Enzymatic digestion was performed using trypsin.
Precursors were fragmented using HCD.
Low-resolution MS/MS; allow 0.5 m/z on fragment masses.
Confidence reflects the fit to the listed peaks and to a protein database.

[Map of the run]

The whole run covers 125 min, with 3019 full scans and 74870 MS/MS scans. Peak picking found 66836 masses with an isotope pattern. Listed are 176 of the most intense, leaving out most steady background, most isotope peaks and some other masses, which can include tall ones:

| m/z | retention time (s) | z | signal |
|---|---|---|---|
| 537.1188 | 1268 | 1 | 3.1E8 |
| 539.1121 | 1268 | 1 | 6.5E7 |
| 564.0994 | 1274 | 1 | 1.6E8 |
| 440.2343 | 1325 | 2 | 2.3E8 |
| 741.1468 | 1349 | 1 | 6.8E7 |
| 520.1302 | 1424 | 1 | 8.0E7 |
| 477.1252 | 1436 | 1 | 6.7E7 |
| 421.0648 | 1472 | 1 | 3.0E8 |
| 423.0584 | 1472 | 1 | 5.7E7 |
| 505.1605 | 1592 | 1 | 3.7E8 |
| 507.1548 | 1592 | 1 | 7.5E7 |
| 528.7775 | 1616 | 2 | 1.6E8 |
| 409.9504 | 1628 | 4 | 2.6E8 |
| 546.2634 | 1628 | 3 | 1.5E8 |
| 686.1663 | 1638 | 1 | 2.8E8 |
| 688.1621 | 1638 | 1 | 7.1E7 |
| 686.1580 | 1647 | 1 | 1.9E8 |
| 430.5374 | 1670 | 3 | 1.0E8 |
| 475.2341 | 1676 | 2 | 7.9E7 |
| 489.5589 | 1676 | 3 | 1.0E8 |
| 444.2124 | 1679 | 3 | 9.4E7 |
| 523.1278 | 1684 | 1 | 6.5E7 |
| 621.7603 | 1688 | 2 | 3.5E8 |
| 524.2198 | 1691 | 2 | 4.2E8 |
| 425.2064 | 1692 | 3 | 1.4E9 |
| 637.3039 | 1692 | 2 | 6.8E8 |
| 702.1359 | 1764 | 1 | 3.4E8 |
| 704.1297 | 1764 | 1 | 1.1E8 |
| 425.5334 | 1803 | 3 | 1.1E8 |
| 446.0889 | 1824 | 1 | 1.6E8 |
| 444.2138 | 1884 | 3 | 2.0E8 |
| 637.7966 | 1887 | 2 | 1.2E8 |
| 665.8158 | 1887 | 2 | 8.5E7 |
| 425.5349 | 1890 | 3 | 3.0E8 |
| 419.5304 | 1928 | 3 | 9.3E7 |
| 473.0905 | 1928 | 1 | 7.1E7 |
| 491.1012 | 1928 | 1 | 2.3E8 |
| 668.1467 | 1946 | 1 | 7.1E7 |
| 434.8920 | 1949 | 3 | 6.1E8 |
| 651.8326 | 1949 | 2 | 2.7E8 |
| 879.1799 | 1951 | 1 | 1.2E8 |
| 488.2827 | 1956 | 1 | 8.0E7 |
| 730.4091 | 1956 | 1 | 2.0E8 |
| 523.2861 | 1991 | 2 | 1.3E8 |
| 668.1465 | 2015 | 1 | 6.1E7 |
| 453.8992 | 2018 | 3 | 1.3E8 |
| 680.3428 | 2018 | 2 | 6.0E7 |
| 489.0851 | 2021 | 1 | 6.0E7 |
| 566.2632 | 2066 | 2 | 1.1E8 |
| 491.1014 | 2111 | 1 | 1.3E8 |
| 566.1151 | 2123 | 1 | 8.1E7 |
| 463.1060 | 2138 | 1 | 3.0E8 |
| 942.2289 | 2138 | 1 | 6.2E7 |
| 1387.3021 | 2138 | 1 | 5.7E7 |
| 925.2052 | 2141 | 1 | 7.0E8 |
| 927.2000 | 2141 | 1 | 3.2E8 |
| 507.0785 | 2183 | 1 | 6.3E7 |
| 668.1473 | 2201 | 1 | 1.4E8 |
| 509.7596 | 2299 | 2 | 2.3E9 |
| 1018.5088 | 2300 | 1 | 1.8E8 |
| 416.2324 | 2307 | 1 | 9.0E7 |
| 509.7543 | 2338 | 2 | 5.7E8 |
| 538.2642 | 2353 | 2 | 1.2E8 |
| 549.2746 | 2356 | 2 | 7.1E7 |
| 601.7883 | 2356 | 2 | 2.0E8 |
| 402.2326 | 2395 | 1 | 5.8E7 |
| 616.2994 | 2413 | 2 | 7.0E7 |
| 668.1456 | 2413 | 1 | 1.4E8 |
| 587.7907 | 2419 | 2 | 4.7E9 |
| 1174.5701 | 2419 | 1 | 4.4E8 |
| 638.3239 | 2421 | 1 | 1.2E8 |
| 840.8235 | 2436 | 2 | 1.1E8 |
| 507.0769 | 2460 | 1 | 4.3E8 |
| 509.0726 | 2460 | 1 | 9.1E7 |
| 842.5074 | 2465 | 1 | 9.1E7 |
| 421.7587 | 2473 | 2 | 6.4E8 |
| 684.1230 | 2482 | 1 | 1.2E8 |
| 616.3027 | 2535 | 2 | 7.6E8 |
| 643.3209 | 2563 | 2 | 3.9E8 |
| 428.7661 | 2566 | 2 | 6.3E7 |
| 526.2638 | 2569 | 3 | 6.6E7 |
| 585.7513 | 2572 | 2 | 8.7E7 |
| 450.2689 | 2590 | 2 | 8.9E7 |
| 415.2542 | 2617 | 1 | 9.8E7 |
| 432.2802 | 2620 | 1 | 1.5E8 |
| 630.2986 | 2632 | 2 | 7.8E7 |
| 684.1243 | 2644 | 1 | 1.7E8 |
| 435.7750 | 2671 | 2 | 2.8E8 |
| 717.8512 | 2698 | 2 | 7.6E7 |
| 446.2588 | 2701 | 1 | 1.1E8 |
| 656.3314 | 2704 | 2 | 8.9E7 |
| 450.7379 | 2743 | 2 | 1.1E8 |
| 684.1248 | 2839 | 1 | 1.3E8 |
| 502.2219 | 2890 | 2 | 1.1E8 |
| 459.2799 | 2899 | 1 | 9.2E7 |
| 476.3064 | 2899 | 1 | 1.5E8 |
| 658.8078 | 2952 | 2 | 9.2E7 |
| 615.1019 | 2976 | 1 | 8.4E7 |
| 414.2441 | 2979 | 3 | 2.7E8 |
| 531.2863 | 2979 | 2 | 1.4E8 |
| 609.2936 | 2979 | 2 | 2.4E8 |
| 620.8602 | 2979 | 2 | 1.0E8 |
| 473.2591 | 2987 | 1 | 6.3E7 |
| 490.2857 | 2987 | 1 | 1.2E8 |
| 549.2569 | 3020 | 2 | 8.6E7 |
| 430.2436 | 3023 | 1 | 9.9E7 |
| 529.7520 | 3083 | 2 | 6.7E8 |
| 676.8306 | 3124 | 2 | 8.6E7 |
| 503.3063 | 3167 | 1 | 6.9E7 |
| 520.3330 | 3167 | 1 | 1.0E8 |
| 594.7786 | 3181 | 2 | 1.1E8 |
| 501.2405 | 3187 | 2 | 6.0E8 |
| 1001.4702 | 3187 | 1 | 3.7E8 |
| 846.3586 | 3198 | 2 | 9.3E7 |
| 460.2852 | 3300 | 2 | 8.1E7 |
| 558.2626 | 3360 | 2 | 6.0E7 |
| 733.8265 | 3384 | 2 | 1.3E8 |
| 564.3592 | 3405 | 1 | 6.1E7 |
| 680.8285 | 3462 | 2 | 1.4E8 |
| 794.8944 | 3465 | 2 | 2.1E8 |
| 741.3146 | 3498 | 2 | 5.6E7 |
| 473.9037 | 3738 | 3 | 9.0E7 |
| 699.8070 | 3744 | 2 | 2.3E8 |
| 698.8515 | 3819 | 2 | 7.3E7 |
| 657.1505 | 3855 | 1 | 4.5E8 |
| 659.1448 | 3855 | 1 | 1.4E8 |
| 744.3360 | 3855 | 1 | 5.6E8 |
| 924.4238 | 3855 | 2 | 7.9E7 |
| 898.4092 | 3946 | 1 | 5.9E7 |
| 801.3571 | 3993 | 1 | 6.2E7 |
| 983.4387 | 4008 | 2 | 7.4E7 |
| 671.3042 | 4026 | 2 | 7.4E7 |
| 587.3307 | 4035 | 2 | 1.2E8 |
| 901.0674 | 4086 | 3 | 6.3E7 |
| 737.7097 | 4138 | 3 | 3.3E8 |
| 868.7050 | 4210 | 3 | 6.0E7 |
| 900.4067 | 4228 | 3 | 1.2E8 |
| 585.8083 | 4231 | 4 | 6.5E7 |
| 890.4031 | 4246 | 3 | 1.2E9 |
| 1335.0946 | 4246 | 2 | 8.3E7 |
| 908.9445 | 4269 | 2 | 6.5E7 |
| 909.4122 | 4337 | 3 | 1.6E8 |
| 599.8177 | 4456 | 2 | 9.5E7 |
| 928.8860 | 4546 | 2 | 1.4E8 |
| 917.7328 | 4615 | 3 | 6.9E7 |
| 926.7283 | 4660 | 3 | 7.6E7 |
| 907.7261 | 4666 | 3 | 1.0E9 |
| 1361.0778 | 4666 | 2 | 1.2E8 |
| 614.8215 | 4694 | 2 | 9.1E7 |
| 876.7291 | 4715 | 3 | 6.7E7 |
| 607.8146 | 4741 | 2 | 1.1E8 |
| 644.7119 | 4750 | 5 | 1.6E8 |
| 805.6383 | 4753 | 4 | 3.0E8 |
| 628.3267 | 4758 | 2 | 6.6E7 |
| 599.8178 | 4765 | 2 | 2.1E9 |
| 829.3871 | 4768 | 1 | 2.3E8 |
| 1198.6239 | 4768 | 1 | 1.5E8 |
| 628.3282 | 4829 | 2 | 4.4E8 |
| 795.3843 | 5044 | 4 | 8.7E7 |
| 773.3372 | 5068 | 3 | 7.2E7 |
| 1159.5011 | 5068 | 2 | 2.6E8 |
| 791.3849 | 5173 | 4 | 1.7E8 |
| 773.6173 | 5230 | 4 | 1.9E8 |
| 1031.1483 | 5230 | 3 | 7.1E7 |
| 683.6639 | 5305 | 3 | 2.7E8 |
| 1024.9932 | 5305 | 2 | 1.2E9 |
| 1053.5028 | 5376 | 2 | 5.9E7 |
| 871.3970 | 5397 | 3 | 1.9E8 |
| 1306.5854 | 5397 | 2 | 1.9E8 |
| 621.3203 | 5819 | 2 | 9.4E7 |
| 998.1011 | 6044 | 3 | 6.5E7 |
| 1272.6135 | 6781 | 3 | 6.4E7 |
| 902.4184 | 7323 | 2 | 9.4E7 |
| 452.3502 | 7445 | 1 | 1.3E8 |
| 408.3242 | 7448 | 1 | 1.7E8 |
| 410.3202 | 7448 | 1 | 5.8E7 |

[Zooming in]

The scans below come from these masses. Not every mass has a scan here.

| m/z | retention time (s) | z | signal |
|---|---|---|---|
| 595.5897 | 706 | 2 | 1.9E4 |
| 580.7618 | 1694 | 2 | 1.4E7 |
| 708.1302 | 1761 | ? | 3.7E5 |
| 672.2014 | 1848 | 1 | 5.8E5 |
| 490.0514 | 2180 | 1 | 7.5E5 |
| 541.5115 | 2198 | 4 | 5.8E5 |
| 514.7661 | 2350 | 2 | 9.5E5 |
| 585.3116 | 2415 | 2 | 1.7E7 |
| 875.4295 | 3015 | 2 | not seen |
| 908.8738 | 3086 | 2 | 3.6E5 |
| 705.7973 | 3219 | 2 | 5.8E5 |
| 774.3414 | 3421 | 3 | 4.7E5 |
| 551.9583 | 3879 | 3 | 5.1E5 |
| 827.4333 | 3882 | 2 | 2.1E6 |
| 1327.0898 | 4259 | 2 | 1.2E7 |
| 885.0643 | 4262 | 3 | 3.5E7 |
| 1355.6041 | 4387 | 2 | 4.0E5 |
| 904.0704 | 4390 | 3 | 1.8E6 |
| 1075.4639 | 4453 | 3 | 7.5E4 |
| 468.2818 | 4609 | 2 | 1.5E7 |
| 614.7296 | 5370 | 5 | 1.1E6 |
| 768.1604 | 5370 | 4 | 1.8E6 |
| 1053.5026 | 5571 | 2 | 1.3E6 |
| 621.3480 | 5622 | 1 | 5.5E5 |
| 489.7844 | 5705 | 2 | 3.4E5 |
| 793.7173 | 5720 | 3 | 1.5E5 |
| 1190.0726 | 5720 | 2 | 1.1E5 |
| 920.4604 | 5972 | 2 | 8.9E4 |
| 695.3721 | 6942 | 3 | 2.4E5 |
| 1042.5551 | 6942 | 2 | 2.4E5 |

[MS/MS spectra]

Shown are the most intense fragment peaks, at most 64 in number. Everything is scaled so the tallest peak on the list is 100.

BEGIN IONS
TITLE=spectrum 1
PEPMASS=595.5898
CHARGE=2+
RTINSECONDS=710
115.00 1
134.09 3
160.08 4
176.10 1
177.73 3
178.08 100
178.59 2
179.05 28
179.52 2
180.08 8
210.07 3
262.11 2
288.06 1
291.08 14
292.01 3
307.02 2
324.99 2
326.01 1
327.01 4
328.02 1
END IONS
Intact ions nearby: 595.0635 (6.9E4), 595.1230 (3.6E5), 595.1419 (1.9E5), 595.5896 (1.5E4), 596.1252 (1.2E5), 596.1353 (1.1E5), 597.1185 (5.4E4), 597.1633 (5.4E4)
Fragment ions: no assignments
Putative peptide: none found

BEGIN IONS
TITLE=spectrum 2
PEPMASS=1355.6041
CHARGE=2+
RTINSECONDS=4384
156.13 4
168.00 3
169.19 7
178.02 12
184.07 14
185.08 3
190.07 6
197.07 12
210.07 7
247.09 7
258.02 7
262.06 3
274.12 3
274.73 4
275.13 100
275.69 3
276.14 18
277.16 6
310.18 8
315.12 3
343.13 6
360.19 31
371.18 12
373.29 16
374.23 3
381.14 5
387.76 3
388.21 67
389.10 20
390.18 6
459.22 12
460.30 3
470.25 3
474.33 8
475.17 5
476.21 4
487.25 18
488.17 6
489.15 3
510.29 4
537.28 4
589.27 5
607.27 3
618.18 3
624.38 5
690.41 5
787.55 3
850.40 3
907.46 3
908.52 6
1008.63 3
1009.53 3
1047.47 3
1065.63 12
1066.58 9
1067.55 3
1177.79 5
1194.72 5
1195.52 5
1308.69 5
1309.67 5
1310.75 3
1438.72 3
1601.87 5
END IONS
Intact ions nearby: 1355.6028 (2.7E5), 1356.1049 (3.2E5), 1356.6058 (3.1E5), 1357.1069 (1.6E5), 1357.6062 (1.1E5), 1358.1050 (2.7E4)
Fragment ions: 373.29 [y3 +PEK], 474.33 [y4 +T], 589.27 [y5 +D], 690.41 [y6 +T], 850.40 [y7 +C[Carbamidomethyl]], 907.46 [y8 +G], 1065.63 [y10 +GT], 1308.69 [y12 +NE], 275.13 [b2 +[Carbamidomethyl]-C[Carbamidomethyl]G], 388.21 [b3 +L], 487.25 [b4 +V], 1047.47 [y10-H2O], 371.18 [b3-NH3], 470.25 [b4-NH3], 190.07 [a1], 247.09 [a2], 360.19 [a3], 459.22 [a4], 374.23 [y3 isotope], 389.10 [b3 isotope], 488.17 [b4 isotope], 1066.58 [y10 isotope], 1309.67 [y12 isotope]
Putative peptide: [Carbamidomethyl]-C[Carbamidomethyl]GLVPVLAENYENEGTGC[Carbamidomethyl]TDTPEK
Certainty: 75%
Also possible: none found

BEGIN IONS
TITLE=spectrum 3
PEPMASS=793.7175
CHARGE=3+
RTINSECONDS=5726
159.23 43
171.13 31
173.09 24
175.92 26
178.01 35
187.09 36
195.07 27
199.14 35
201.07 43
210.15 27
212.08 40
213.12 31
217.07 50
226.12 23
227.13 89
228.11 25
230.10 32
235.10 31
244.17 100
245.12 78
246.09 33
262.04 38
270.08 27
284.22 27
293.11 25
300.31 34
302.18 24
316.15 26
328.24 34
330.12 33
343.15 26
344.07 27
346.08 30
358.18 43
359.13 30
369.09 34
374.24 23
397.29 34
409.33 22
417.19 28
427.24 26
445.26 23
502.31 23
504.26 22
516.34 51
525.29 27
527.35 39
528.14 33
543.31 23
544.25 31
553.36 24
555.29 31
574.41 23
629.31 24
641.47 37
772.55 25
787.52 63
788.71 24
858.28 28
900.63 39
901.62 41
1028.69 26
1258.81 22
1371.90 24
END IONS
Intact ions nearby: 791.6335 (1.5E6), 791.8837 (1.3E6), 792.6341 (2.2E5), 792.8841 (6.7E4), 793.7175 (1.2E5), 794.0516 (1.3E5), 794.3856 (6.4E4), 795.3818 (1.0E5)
Fragment ions: 244.17 [b2 +KD], 171.13 [b3^2+ +P], 527.35 [b5 +EG], 787.52 [b7 +LF], 900.63 [b8 +L], 1028.69 [b9 +Q], 629.31 [b11^2+ +DN], 226.12 [b2-H2O], 788.71 [b7 isotope]
Putative peptide: KDPEGLFLQDNIVAEFSVDEN
Certainty: 90%
Also possible: none found

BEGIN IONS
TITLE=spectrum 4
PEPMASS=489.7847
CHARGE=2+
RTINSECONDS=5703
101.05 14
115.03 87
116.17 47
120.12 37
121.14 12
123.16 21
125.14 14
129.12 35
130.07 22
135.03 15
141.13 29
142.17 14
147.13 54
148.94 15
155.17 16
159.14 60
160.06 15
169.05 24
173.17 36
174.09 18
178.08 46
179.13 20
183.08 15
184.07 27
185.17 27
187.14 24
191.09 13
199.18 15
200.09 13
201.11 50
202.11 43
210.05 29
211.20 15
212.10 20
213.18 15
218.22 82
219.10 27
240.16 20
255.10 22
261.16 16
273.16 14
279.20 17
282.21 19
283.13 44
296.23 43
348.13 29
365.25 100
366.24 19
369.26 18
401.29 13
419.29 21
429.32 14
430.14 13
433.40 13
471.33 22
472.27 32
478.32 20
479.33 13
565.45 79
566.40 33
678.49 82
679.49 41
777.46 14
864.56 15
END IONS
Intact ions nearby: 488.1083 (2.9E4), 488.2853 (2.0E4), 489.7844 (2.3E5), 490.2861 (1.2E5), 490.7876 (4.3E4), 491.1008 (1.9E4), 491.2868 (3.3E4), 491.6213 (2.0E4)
Fragment ions: 147.13 [y1 +K], 218.22 [y2 +A], 365.25 [y3 +F], 478.32 [y4 +L], 565.45 [y5 +S], 678.49 [y6 +I], 777.46 [y7 +V], 864.56 [y8 +S], 115.03 [b1 +[Carbamyl]-A], 129.12 [y1-H2O], 184.07 [b2-H2O], 273.16 [a3], 283.13 [b3-H2O or y5^2+], 120.12 [F immonium], 366.24 [y3 isotope], 566.40 [y5 isotope], 679.49 [y6 isotope]
Putative peptide: [Carbamyl]-ASVISLFAK
Certainty: 45%
Also possible: [Carbamyl]-ASVLSLFAK (prob. 45%)
Leucine and isoleucine cannot be told apart here.

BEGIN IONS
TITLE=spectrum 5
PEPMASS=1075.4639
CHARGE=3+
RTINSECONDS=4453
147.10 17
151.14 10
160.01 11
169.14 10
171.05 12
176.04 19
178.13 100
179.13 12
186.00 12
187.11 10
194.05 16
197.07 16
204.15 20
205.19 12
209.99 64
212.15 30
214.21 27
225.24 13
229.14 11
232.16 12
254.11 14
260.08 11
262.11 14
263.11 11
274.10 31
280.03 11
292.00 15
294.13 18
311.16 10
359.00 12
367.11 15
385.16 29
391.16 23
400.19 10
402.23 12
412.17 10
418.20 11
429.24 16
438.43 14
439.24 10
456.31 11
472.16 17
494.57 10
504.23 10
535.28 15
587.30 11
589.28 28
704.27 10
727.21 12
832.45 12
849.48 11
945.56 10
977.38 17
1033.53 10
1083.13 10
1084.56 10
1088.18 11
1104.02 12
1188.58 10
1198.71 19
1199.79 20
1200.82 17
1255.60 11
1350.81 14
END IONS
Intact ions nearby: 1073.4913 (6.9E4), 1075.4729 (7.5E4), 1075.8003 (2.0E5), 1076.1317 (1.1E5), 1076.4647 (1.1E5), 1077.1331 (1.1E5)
Fragment ions: no assignments
Putative peptide: no reliable match

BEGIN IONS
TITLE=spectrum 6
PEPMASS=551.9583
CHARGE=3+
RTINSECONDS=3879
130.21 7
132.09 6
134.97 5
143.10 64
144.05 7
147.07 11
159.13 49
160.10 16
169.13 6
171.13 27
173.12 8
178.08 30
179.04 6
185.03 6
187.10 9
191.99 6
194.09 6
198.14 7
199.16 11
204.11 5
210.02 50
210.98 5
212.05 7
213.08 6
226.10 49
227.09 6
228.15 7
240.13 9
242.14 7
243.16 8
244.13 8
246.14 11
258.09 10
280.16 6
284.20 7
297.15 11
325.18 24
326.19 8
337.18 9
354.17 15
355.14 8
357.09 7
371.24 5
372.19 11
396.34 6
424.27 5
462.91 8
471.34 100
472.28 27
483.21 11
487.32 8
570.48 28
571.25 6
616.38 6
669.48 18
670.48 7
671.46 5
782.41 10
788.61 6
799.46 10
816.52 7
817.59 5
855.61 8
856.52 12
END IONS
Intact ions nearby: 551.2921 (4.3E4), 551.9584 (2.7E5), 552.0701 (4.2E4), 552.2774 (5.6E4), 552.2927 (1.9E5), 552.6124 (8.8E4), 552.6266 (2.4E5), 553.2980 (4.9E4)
Fragment ions: 147.07 [y1 +K], 246.14 [y2 +V], 471.34 [y4 +PQ], 570.48 [y5 +V], 669.48 [y6 +V], 855.61 [y7 +W], 171.13 [b2 +GI], 799.46 [b7], 143.10 [a2], 159.13 [W immonium], 472.28 [y4 isotope], 670.48 [y6 isotope]
Putative peptide: GIEQNEQWVVPQVK
Certainty: 99%
Also possible: none found

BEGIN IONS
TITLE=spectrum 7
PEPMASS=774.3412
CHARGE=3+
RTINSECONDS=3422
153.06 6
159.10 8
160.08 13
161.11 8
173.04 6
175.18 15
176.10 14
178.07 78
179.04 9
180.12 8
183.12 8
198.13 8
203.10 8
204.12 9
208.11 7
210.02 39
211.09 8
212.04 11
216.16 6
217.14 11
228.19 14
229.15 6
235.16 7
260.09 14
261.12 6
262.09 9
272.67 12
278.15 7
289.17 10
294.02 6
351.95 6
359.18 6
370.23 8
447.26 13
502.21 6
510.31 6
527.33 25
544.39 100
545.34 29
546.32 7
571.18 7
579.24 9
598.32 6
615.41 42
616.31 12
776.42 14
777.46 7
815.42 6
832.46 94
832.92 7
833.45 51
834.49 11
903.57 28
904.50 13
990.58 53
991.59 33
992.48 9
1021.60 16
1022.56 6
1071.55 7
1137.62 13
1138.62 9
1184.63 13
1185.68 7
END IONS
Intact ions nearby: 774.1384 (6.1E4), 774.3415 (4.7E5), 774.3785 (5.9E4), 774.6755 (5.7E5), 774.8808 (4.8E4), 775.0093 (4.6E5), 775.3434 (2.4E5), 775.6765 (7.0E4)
Fragment ions: 175.18 [y1 +R], 447.26 [y4 +GSQ], 544.39 [y5 +P], 615.41 [y6 +A], 832.46 [y8 +GC[Carbamidomethyl]], 903.57 [y9 +A], 1137.62 [y11 +FS], 228.19 [b2 +IN], 502.21 [b4 +NC[Carbamidomethyl]], 1021.60 [b8], 1184.63 [b9 +Y], 527.33 [y5-NH3], 598.32 [y6-NH3], 815.42 [y8-NH3], 990.58 [y10 or y17^2+], 545.34 [y5 isotope], 616.31 [y6 isotope], 904.50 [y9 isotope], 1022.56 [b8 isotope], 1138.62 [y11 isotope], 1185.68 [b9 isotope]
Putative peptide: INNC[Carbamidomethyl]KFDEYFSAGC[Carbamidomethyl]APGSQR
Certainty: 99%
Also possible: none found

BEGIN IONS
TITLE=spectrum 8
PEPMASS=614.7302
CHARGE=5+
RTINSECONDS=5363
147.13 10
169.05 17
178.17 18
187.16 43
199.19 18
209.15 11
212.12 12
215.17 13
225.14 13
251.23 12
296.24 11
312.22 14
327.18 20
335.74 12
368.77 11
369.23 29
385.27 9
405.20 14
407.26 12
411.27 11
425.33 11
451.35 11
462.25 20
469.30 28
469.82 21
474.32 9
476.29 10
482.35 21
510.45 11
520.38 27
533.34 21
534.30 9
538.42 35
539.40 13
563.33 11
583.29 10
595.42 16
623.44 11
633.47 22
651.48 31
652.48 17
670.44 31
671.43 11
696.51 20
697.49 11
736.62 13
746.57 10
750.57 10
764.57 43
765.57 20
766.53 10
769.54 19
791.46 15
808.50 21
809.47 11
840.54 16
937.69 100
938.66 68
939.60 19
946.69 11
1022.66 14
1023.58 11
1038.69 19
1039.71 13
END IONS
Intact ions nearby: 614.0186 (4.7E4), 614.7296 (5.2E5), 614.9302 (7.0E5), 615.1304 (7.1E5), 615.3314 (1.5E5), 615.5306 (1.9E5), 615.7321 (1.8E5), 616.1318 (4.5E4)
Fragment ions: 147.13 [y1 +K], 462.25 [y4 +SLD], 533.34 [y5 +A], 670.44 [y6 +H], 335.74 [y6^2+], 769.54 [y7 +V], 385.27 [y7^2+], 840.54 [y8 +A], 937.69 [y9 +P], 469.30 [y9^2+], 1038.69 [y10 +T], 451.35 [b4], 538.42 [b5 +S], 651.48 [b6 +L], 764.57 [b7 +L], 296.24 [b3-H2O], 633.47 [b6-H2O], 746.57 [b7-H2O], 946.69 [b9-H2O], 199.19 [a2], 534.30 [y5 isotope], 671.43 [y6 isotope], 765.57 [b7 isotope], 938.66 [y9 isotope], 1039.71 [y10 isotope]
Putative peptide: LLSHSLLVTLAC[Carbamidomethyl]HLPNDFTPAVHASLDK
Certainty: 99%
Also possible: none found

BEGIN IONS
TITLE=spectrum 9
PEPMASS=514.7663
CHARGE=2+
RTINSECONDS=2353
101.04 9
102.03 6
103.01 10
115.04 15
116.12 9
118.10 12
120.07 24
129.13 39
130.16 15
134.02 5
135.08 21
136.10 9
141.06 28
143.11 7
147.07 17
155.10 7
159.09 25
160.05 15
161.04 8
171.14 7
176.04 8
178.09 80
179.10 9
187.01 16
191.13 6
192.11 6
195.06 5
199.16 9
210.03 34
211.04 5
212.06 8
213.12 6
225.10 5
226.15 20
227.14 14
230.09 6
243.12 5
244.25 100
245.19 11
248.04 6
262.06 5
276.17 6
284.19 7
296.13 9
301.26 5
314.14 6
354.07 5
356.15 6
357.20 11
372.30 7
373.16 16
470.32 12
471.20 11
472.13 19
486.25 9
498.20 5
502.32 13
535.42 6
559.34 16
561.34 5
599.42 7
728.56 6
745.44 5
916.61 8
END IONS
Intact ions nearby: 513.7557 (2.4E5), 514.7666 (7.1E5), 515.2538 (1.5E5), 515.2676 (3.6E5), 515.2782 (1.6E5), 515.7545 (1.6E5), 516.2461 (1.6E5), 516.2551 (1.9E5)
Fragment ions: 147.07 [y1 +K], 244.25 [y2 +P], 357.20 [y3 +L], 470.32 [y4 +L], 599.42 [y5 +E], 187.01 [b2 +AD], 129.13 [y1-H2O], 226.15 [y2-H2O], 284.19 [b3-NH3], 159.09 [a2]
Putative peptide: ADNEELLPK
Certainty: 99%
Also possible: none found

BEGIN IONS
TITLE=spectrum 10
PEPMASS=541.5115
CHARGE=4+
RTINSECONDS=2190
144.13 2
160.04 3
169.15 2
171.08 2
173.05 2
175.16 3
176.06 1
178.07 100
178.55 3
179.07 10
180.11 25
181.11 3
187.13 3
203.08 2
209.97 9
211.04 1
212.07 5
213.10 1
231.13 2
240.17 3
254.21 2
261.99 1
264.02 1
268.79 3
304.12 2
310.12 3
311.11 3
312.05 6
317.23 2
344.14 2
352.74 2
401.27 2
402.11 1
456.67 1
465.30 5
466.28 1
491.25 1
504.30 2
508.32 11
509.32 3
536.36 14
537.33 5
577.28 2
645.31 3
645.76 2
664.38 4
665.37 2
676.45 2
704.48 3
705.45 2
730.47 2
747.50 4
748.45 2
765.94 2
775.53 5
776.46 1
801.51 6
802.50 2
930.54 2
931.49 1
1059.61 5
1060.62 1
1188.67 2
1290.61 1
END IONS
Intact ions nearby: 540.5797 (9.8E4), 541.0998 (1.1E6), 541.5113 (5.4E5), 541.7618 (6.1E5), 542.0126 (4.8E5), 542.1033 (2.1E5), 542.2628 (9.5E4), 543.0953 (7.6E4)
Fragment ions: 175.16 [y1 +R], 664.38 [y5], 801.51 [y6 +H], 401.27 [y6^2+], 1059.61 [y8 +EE], 645.31 [y10^2+ +TE], 730.47 [y12^2+ +AV], 765.94 [y13^2+ +A], 254.21 [b2 +RP], 311.11 [b3 +G], 465.30 [b5 +PG], 536.36 [b6 +A], 268.79 [b6^2+], 704.48 [b8 +PA], 775.53 [b9 +A], 508.32 [a6], 676.45 [a8], 747.50 [a9], 466.28 [b5 isotope], 537.33 [b6 isotope], 665.37 [y5 isotope], 705.45 [b8 isotope], 776.46 [b9 isotope], 802.50 [y6 isotope], 1060.62 [y8 isotope]
Putative peptide: RPGPGAPAAVTEEEHC[Carbamidomethyl]TVER
Certainty: 99%
Also possible: none found

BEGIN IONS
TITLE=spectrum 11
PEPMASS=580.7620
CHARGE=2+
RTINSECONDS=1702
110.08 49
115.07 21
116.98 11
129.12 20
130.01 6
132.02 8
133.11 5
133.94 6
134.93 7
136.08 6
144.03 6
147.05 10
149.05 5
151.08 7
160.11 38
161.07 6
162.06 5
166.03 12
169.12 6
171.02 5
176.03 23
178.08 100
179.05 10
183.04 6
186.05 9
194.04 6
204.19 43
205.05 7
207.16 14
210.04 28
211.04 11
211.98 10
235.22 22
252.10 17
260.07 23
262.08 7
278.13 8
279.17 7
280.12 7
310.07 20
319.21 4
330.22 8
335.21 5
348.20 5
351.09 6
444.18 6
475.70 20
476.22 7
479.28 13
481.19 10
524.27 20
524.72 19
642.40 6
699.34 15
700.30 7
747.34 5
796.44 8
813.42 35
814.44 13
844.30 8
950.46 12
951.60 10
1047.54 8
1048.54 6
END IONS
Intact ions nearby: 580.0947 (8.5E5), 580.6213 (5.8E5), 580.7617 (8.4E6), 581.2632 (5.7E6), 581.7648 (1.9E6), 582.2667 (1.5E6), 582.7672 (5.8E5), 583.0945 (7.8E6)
Fragment ions: 147.05 [y1 +K], 204.19 [y2 +G], 319.21 [y3 +D], 479.28 [y4 +C[Carbamidomethyl]], 642.40 [y5 +Y], 699.34 [y6 +G], 813.42 [y7 +N], 950.46 [y8 +H], 475.70 [y8^2+], 1047.54 [y9 +P], 524.27 [y9^2+], 348.20 [b3 +IPH], 129.12 [y1-H2O], 796.44 [y7-NH3], 330.22 [b3-H2O], 110.08 [H immonium], 700.30 [y6 isotope], 814.44 [y7 isotope], 1048.54 [y9 isotope]
Putative peptide: IPHNGYC[Carbamidomethyl]DGK
Certainty: 99%
Also possible: none found

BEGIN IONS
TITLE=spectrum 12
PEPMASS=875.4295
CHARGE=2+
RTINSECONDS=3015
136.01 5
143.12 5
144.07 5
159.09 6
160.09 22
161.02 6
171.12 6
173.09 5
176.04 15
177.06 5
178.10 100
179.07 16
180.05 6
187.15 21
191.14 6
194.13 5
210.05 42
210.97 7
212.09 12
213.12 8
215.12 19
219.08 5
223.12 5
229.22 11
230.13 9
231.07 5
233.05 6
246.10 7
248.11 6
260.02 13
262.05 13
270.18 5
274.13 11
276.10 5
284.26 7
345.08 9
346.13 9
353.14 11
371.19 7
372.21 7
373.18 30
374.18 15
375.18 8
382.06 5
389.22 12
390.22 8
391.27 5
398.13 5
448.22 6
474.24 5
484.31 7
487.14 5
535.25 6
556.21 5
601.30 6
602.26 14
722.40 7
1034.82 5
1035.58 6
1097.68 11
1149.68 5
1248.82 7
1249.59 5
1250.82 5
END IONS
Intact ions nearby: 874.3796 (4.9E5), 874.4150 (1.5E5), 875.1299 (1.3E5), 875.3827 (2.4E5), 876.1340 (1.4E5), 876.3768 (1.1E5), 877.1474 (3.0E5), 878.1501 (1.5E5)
Fragment ions: 248.11 [y2 +TK], 448.22 [y4 +SI], 1149.68 [y10], 215.12 [b2 +DV], 389.22 [b4 +SS], 601.30 [b6 +IV], 284.26 [b3-H2O], 371.19 [b4-H2O], 484.31 [b5-H2O], 187.15 [a2], 274.13 [a3]
Putative peptide: DVSSIVDSNQQESITK
Certainty: 99%
Also possible: none found

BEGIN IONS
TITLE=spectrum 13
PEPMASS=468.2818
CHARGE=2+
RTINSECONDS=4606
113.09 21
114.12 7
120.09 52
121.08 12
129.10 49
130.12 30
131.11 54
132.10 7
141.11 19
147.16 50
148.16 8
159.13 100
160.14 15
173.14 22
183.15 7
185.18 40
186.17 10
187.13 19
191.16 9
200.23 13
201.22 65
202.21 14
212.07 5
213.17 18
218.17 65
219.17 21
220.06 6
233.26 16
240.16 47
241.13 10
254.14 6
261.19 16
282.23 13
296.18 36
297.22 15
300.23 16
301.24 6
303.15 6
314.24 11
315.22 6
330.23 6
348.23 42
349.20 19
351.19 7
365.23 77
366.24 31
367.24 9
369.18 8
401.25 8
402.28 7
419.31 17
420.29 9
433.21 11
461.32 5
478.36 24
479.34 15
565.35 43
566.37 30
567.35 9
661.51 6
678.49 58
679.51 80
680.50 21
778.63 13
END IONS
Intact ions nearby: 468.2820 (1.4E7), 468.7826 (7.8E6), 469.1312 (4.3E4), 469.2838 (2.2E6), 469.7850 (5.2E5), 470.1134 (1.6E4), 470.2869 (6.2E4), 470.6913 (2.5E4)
Fragment ions: 147.16 [y1 +K], 218.17 [y2 +A], 365.23 [y3 +F], 478.36 [y4 +L], 565.35 [y5 +S], 678.49 [y6 +I], 159.13 [b2 +AS], 129.10 [y1-H2O], 200.23 [y2-H2O], 461.32 [y4-NH3], 661.51 [y6-NH3], 141.11 [b2-H2O], 131.11 [a2], 120.09 [F immonium]
Putative peptide: ASVISLFAK
Certainty: 50%
Also possible: ASVLSLFAK (prob. 50%)
Leucine and isoleucine cannot be told apart here.

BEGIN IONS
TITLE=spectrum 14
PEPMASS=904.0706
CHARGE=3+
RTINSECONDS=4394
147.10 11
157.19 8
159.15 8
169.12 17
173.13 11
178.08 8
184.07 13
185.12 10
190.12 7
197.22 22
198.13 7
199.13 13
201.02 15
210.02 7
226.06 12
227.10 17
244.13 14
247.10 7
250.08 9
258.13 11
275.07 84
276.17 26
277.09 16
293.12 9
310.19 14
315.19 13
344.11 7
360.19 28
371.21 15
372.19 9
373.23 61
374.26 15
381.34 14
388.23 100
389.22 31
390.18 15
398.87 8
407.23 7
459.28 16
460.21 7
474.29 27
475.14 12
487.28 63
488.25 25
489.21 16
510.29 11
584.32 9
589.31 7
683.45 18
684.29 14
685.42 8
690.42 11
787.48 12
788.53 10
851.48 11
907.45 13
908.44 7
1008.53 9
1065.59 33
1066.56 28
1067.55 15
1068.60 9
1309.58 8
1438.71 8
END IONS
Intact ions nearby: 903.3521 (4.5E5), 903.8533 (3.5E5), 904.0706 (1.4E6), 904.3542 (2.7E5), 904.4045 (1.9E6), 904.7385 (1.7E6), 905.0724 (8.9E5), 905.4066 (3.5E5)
Fragment ions: 147.10 [y1 +K], 276.17 [y2 +E], 373.23 [y3 +P], 474.29 [y4 +T], 589.31 [y5 +D], 690.42 [y6 +T], 907.45 [y8 +GC[Carbamidomethyl]], 1008.53 [y9 +T], 1065.59 [y10 +G], 275.07 [b2 +[Carbamidomethyl]-C[Carbamidomethyl]G], 388.23 [b3 +L], 487.28 [b4 +V], 244.13 [b4^2+], 584.32 [b5 +P], 683.45 [b6 +V], 398.87 [b7^2+ +L], 190.12 [a1], 247.10 [a2], 360.19 [a3], 459.28 [a4], 258.13 [y2-H2O or b2-NH3], 374.26 [y3 isotope], 389.22 [b3 isotope], 488.25 [b4 isotope], 908.44 [y8 isotope], 1066.56 [y10 isotope]
Putative peptide: [Carbamidomethyl]-C[Carbamidomethyl]GLVPVLAENYENEGTGC[Carbamidomethyl]TDTPEK
Certainty: 75%
Also possible: none found

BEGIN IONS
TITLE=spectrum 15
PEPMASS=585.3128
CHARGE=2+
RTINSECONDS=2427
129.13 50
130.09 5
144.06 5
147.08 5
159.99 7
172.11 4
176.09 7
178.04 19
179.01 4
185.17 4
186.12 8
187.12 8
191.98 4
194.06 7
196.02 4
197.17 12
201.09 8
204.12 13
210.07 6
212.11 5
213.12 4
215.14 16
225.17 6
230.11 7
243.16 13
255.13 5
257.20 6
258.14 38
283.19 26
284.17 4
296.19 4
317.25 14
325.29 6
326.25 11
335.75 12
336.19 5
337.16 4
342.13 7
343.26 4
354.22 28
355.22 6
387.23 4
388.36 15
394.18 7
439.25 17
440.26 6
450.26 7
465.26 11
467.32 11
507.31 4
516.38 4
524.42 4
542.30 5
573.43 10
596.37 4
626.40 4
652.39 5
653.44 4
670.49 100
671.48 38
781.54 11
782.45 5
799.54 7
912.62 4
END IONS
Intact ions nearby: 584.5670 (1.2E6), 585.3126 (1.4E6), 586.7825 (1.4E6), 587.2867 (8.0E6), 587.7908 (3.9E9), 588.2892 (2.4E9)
Fragment ions: 147.08 [y1 +K], 204.12 [y2 +G], 317.25 [y3 +L], 388.36 [y4 +A], 516.38 [y5 +Q], 573.43 [y6 +G], 670.49 [y7 +P], 335.75 [y7^2+], 799.54 [y8 +E], 912.62 [y9 +L], 129.13 [b2 +GA], 258.14 [b3 +E], 652.39 [y7-H2O], 781.54 [y8-H2O], 354.22 [b4-NH3], 230.11 [a3], 626.40 [a7], 355.22 [b4-NH3 isotope], 671.48 [y7 isotope]
Putative peptide: GAELEPGQALGK
Certainty: 99%
Also possible: none found

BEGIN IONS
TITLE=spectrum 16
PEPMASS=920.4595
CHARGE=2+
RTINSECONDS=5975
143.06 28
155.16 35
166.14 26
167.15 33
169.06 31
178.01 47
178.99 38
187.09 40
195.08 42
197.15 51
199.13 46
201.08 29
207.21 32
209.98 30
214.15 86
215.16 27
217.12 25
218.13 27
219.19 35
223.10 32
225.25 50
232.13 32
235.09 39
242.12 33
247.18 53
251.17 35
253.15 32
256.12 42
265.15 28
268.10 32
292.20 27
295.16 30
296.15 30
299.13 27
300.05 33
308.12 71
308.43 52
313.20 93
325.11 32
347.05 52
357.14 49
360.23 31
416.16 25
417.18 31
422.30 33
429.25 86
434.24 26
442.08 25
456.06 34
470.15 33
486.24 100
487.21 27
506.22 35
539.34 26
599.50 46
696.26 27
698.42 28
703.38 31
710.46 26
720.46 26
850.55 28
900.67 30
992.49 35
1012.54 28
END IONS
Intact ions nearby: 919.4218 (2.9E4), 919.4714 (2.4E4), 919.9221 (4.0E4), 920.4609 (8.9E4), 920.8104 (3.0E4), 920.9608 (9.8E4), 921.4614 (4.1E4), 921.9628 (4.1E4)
Fragment ions: 292.20 [y2 +LC[Carbamidomethyl]], 429.25 [y3 +H], 486.24 [y4 +G], 242.12 [b2 +QL], 313.20 [b3 +A], 295.16 [b3-H2O], 698.42 [b7-H2O], 214.15 [a2], 487.21 [y4 isotope]
Putative peptide: QLAC[Carbamidomethyl]GEGLADLIIGHLC[Carbamidomethyl]
Certainty: 99%
Also possible: none found

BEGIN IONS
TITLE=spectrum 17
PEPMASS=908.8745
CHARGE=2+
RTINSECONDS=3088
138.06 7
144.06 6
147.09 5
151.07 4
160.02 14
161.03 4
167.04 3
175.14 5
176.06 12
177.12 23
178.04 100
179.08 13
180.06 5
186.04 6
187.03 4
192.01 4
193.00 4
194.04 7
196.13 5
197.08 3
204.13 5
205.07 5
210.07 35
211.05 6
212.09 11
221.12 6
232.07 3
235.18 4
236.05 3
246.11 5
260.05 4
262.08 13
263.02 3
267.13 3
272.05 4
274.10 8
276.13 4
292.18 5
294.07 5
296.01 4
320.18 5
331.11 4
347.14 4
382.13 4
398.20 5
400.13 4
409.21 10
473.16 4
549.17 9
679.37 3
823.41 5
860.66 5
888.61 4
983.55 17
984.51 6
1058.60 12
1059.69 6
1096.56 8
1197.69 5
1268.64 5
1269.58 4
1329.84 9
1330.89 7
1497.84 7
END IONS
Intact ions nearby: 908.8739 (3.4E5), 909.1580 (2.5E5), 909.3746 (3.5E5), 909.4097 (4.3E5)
Fragment ions: 175.14 [y1 +R], 823.41 [y7], 983.55 [y8 +C[Carbamidomethyl]], 1096.56 [y9 +I], 1197.69 [y10 +T], 1268.64 [y11 +A], 1497.84 [y14 +GGD], 205.07 [b1 +[Carbamidomethyl]-F], 320.18 [b2 +D], 549.17 [b5 +GGD], 177.12 [a1], 292.18 [a2], 984.51 [y8 isotope], 1269.58 [y11 isotope]
Putative peptide: [Carbamidomethyl]-FDGGDATIC[Carbamidomethyl]C[Carbamidomethyl]GSC[Carbamidomethyl]ALR
Certainty: 35%
Also possible: none found

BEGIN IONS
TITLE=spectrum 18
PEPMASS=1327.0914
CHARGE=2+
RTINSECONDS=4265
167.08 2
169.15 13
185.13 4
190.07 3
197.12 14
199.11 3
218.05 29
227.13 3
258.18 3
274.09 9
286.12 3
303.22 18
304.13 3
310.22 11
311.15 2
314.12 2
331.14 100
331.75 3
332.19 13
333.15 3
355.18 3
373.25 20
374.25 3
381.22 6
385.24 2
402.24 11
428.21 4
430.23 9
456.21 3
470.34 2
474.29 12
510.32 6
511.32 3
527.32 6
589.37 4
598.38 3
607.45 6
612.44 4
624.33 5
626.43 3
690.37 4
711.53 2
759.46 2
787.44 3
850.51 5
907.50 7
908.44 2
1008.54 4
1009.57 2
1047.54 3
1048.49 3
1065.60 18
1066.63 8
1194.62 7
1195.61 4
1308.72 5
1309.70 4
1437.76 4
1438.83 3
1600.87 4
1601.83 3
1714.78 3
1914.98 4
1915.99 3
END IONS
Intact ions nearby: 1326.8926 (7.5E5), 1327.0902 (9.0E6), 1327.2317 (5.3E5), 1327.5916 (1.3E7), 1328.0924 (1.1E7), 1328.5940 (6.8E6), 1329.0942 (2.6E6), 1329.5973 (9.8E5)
Fragment ions: 373.25 [y3 +PEK], 474.29 [y4 +T], 589.37 [y5 +D], 690.37 [y6 +T], 850.51 [y7 +C[Carbamidomethyl]], 907.50 [y8 +G], 1008.54 [y9 +T], 1065.60 [y10 +G], 1194.62 [y11 +E], 1308.72 [y12 +N], 1437.76 [y13 +E], 1600.87 [y14 +Y], 1714.78 [y15 +N], 1914.98 [y17 +AE], 218.05 [b2 +C[Carbamidomethyl]G], 331.14 [b3 +L], 430.23 [b4 +V], 527.32 [b5 +P], 626.43 [b6 +V], 258.18 [y2-H2O], 355.18 [y3-H2O], 456.21 [y4-H2O], 1047.54 [y10-H2O], 190.07 [a2], 303.22 [a3], 402.24 [a4], 598.38 [a6], 711.53 [a7], 374.25 [y3 isotope], 908.44 [y8 isotope], 1009.57 [y9 isotope], 1066.63 [y10 isotope], 1195.61 [y11 isotope], 1309.70 [y12 isotope], 1438.83 [y13 isotope], 1601.83 [y14 isotope], 1915.99 [y17 isotope]
Putative peptide: C[Carbamidomethyl]GLVPVLAENYENEGTGC[Carbamidomethyl]TDTPEK
Certainty: 99%
Also possible: none found

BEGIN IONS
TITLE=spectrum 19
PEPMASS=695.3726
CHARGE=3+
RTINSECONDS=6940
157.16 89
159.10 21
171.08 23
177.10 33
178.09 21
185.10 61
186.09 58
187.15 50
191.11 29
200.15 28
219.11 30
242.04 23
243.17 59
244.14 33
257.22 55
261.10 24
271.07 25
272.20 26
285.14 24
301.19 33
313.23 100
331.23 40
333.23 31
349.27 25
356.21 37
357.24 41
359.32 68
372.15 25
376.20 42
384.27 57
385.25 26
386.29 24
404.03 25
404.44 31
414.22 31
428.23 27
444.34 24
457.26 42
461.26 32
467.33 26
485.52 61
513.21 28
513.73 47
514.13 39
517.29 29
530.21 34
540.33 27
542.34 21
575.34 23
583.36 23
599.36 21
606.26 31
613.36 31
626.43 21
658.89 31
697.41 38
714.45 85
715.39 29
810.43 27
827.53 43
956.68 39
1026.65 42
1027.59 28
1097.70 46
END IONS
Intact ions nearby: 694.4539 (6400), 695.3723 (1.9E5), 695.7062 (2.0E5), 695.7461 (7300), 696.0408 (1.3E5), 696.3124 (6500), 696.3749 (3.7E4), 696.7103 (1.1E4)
Fragment ions: 301.19 [y4], 372.15 [y5 +A], 185.10 [b2 +AL], 313.23 [b3 +Q], 384.27 [b4 +A], 542.34 [b6 +TG], 599.36 [b7 +G], 714.45 [b8 +D], 827.53 [b9 +I], 1026.65 [b11 +QA], 513.73 [b11^2+], 1097.70 [b12 +A], 606.26 [b13^2+ +L], 467.33 [b5-H2O], 697.41 [b8-NH3], 810.43 [b9-NH3], 540.33 [b12-H2O^2+], 715.39 [b8 isotope], 1027.59 [b11 isotope]
Putative peptide: ALQATGGDIQAALELIFAGGAP
Certainty: 99%
Also possible: none found

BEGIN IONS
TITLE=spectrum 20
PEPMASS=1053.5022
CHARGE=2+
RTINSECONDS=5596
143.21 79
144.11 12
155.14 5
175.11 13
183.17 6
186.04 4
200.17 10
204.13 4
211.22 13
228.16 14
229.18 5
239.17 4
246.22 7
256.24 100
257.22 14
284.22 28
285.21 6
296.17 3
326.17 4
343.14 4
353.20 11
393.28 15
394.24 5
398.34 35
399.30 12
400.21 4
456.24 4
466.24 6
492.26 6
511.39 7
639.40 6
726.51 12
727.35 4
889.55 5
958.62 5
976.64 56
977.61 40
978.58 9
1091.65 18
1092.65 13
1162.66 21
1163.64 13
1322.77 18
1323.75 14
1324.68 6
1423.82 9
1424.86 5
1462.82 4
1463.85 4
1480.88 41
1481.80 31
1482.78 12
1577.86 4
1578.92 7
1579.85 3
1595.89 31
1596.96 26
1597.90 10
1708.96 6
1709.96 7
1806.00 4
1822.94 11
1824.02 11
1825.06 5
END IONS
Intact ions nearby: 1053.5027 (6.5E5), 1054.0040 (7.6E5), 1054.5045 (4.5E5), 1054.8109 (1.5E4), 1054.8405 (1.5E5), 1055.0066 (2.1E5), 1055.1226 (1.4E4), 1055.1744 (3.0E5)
Fragment ions: 175.11 [y1 +R], 246.22 [y2 +A], 393.28 [y3 +F], 492.26 [y4 +V], 639.40 [y5 +F], 726.51 [y6 +S], 889.55 [y7 +Y], 976.64 [y8 +S], 1091.65 [y9 +D], 1162.66 [y10 +A], 1322.77 [y11 +C[Carbamidomethyl]], 1423.82 [y12 +T], 1480.88 [y13 +G], 1595.89 [y14 +D], 1708.96 [y15 +L], 1822.94 [y16 +N], 284.22 [b2 +[Carbamidomethyl]-LL], 398.34 [b3 +N], 511.39 [b4 +L], 228.16 [y2-H2O], 958.62 [y8-H2O], 1462.82 [y13-H2O], 1577.86 [y14-H2O], 1806.00 [y16-NH3], 143.21 [a1], 256.24 [a2], 394.24 [y3 isotope], 399.30 [b3 isotope], 727.35 [y6 isotope], 977.61 [y8 isotope], 1092.65 [y9 isotope], 1163.64 [y10 isotope], 1323.75 [y11 isotope], 1424.86 [y12 isotope], 1463.85 [y13-H2O isotope], 1481.80 [y13 isotope], 1596.96 [y14 isotope], 1709.96 [y15 isotope], 1824.02 [y16 isotope]
Putative peptide: [Carbamidomethyl]-LLNLDGTC[Carbamidomethyl]ADSYSFVFAR
Certainty: 70%
Also possible: none found

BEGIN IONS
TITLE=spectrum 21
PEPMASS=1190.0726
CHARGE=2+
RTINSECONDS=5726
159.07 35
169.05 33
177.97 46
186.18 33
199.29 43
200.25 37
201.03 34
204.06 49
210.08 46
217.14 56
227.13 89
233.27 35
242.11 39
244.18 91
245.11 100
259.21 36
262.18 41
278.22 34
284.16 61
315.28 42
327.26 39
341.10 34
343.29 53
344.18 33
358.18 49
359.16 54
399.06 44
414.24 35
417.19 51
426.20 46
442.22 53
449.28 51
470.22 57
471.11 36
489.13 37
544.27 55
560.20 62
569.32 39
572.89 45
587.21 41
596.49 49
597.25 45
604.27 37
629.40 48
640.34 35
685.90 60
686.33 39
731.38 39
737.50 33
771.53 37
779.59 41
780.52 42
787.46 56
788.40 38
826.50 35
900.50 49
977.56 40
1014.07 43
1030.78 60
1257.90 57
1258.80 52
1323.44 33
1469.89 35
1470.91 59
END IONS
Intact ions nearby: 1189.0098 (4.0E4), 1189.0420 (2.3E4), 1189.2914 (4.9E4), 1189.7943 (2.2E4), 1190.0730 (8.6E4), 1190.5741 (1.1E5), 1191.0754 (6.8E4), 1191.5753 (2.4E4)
The same neutral mass as scan 3, at another charge and at about the same time. The peaks in common include scan 3's b2, b7 and b8.
Fragment ions: 262.18 [y2 +EN], 244.18 [b2 +KD], 341.10 [b3 +P], 470.22 [b4 +E], 640.34 [b6 +GL], 787.46 [b7 +F], 900.50 [b8 +L], 1469.89 [b13], 227.13 [b2-NH3]
Putative peptide: KDPEGLFLQDNIVAEFSVDEN
Certainty: 99%
Also possible: none found

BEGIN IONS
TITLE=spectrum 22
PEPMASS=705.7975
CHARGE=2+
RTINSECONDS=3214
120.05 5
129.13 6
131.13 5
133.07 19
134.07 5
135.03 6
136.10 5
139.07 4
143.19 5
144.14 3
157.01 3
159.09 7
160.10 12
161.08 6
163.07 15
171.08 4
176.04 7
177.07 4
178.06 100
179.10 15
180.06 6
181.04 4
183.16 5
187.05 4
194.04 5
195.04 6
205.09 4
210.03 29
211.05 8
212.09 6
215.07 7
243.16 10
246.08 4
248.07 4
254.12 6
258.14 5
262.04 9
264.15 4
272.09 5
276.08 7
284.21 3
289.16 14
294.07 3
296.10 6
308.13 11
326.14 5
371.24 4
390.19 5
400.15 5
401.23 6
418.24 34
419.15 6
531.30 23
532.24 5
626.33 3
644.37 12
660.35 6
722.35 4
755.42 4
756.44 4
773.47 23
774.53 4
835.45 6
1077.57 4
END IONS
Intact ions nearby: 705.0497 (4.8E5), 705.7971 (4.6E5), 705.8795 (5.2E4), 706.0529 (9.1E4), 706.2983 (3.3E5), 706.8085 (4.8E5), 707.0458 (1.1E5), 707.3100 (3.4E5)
Fragment ions: 264.15 [y3 +SAS], 289.16 [b2 +C[Carbamidomethyl]Q], 418.24 [b3 +E], 531.30 [b4 +I], 644.37 [b5 +L], 773.47 [b6 +E], 159.09 [y2-H2O], 160.10 [y2-NH3], 246.08 [y3-H2O], 272.09 [b2-NH3], 400.15 [b3-H2O], 401.23 [b3-NH3], 626.33 [b5-H2O], 755.42 [b6-H2O], 756.44 [b6-NH3], 133.07 [a1], 390.19 [a3], 419.15 [b3 isotope], 532.24 [b4 isotope], 774.53 [b6 isotope]
Putative peptide: C[Carbamidomethyl]QEILEVDC[Carbamidomethyl]SAS
Certainty: 99%
Also possible: none found

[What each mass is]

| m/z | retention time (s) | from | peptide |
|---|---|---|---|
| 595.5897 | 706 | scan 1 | unassigned |
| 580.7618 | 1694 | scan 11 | IPHNGYC[Carbamidomethyl]DGK |
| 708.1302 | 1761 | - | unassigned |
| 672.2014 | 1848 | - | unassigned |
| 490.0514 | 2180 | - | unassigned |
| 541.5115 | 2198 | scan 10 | RPGPGAPAAVTEEEHC[Carbamidomethyl]TVER |
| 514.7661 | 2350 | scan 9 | ADNEELLPK |
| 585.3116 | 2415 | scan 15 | GAELEPGQALGK |
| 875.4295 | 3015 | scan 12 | DVSSIVDSNQQESITK |
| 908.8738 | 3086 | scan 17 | [Carbamidomethyl]-FDGGDATIC[Carbamidomethyl]C[Carbamidomethyl]GSC[Carbamidomethyl]ALR (only a guess) |
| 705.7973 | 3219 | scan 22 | C[Carbamidomethyl]QEILEVDC[Carbamidomethyl]SAS |
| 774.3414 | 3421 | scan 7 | INNC[Carbamidomethyl]KFDEYFSAGC[Carbamidomethyl]APGSQR |
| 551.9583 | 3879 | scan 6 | GIEQNEQWVVPQVK |
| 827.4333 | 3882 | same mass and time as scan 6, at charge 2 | GIEQNEQWVVPQVK |
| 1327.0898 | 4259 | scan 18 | C[Carbamidomethyl]GLVPVLAENYENEGTGC[Carbamidomethyl]TDTPEK |
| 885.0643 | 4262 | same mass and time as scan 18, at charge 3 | C[Carbamidomethyl]GLVPVLAENYENEGTGC[Carbamidomethyl]TDTPEK |
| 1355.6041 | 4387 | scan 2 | [Carbamidomethyl]-C[Carbamidomethyl]GLVPVLAENYENEGTGC[Carbamidomethyl]TDTPEK (uncertain) |
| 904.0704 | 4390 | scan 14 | [Carbamidomethyl]-C[Carbamidomethyl]GLVPVLAENYENEGTGC[Carbamidomethyl]TDTPEK (uncertain) |
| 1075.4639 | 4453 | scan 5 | unassigned |
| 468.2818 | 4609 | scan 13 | ASVISLFAK (I or L uncertain) |
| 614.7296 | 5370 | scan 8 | LLSHSLLVTLAC[Carbamidomethyl]HLPNDFTPAVHASLDK |
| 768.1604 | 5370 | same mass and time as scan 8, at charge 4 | LLSHSLLVTLAC[Carbamidomethyl]HLPNDFTPAVHASLDK |
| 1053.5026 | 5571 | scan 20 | [Carbamidomethyl]-LLNLDGTC[Carbamidomethyl]ADSYSFVFAR (uncertain) |
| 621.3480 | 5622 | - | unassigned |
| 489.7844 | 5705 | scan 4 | [Carbamyl]-ASVISLFAK (I or L uncertain) |
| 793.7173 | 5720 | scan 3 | KDPEGLFLQDNIVAEFSVDEN |
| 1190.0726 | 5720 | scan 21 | KDPEGLFLQDNIVAEFSVDEN |
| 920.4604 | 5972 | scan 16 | QLAC[Carbamidomethyl]GEGLADLIIGHLC[Carbamidomethyl] |
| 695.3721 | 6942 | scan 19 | ALQATGGDIQAALELIFAGGAP |
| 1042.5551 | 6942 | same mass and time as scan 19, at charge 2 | ALQATGGDIQAALELIFAGGAP |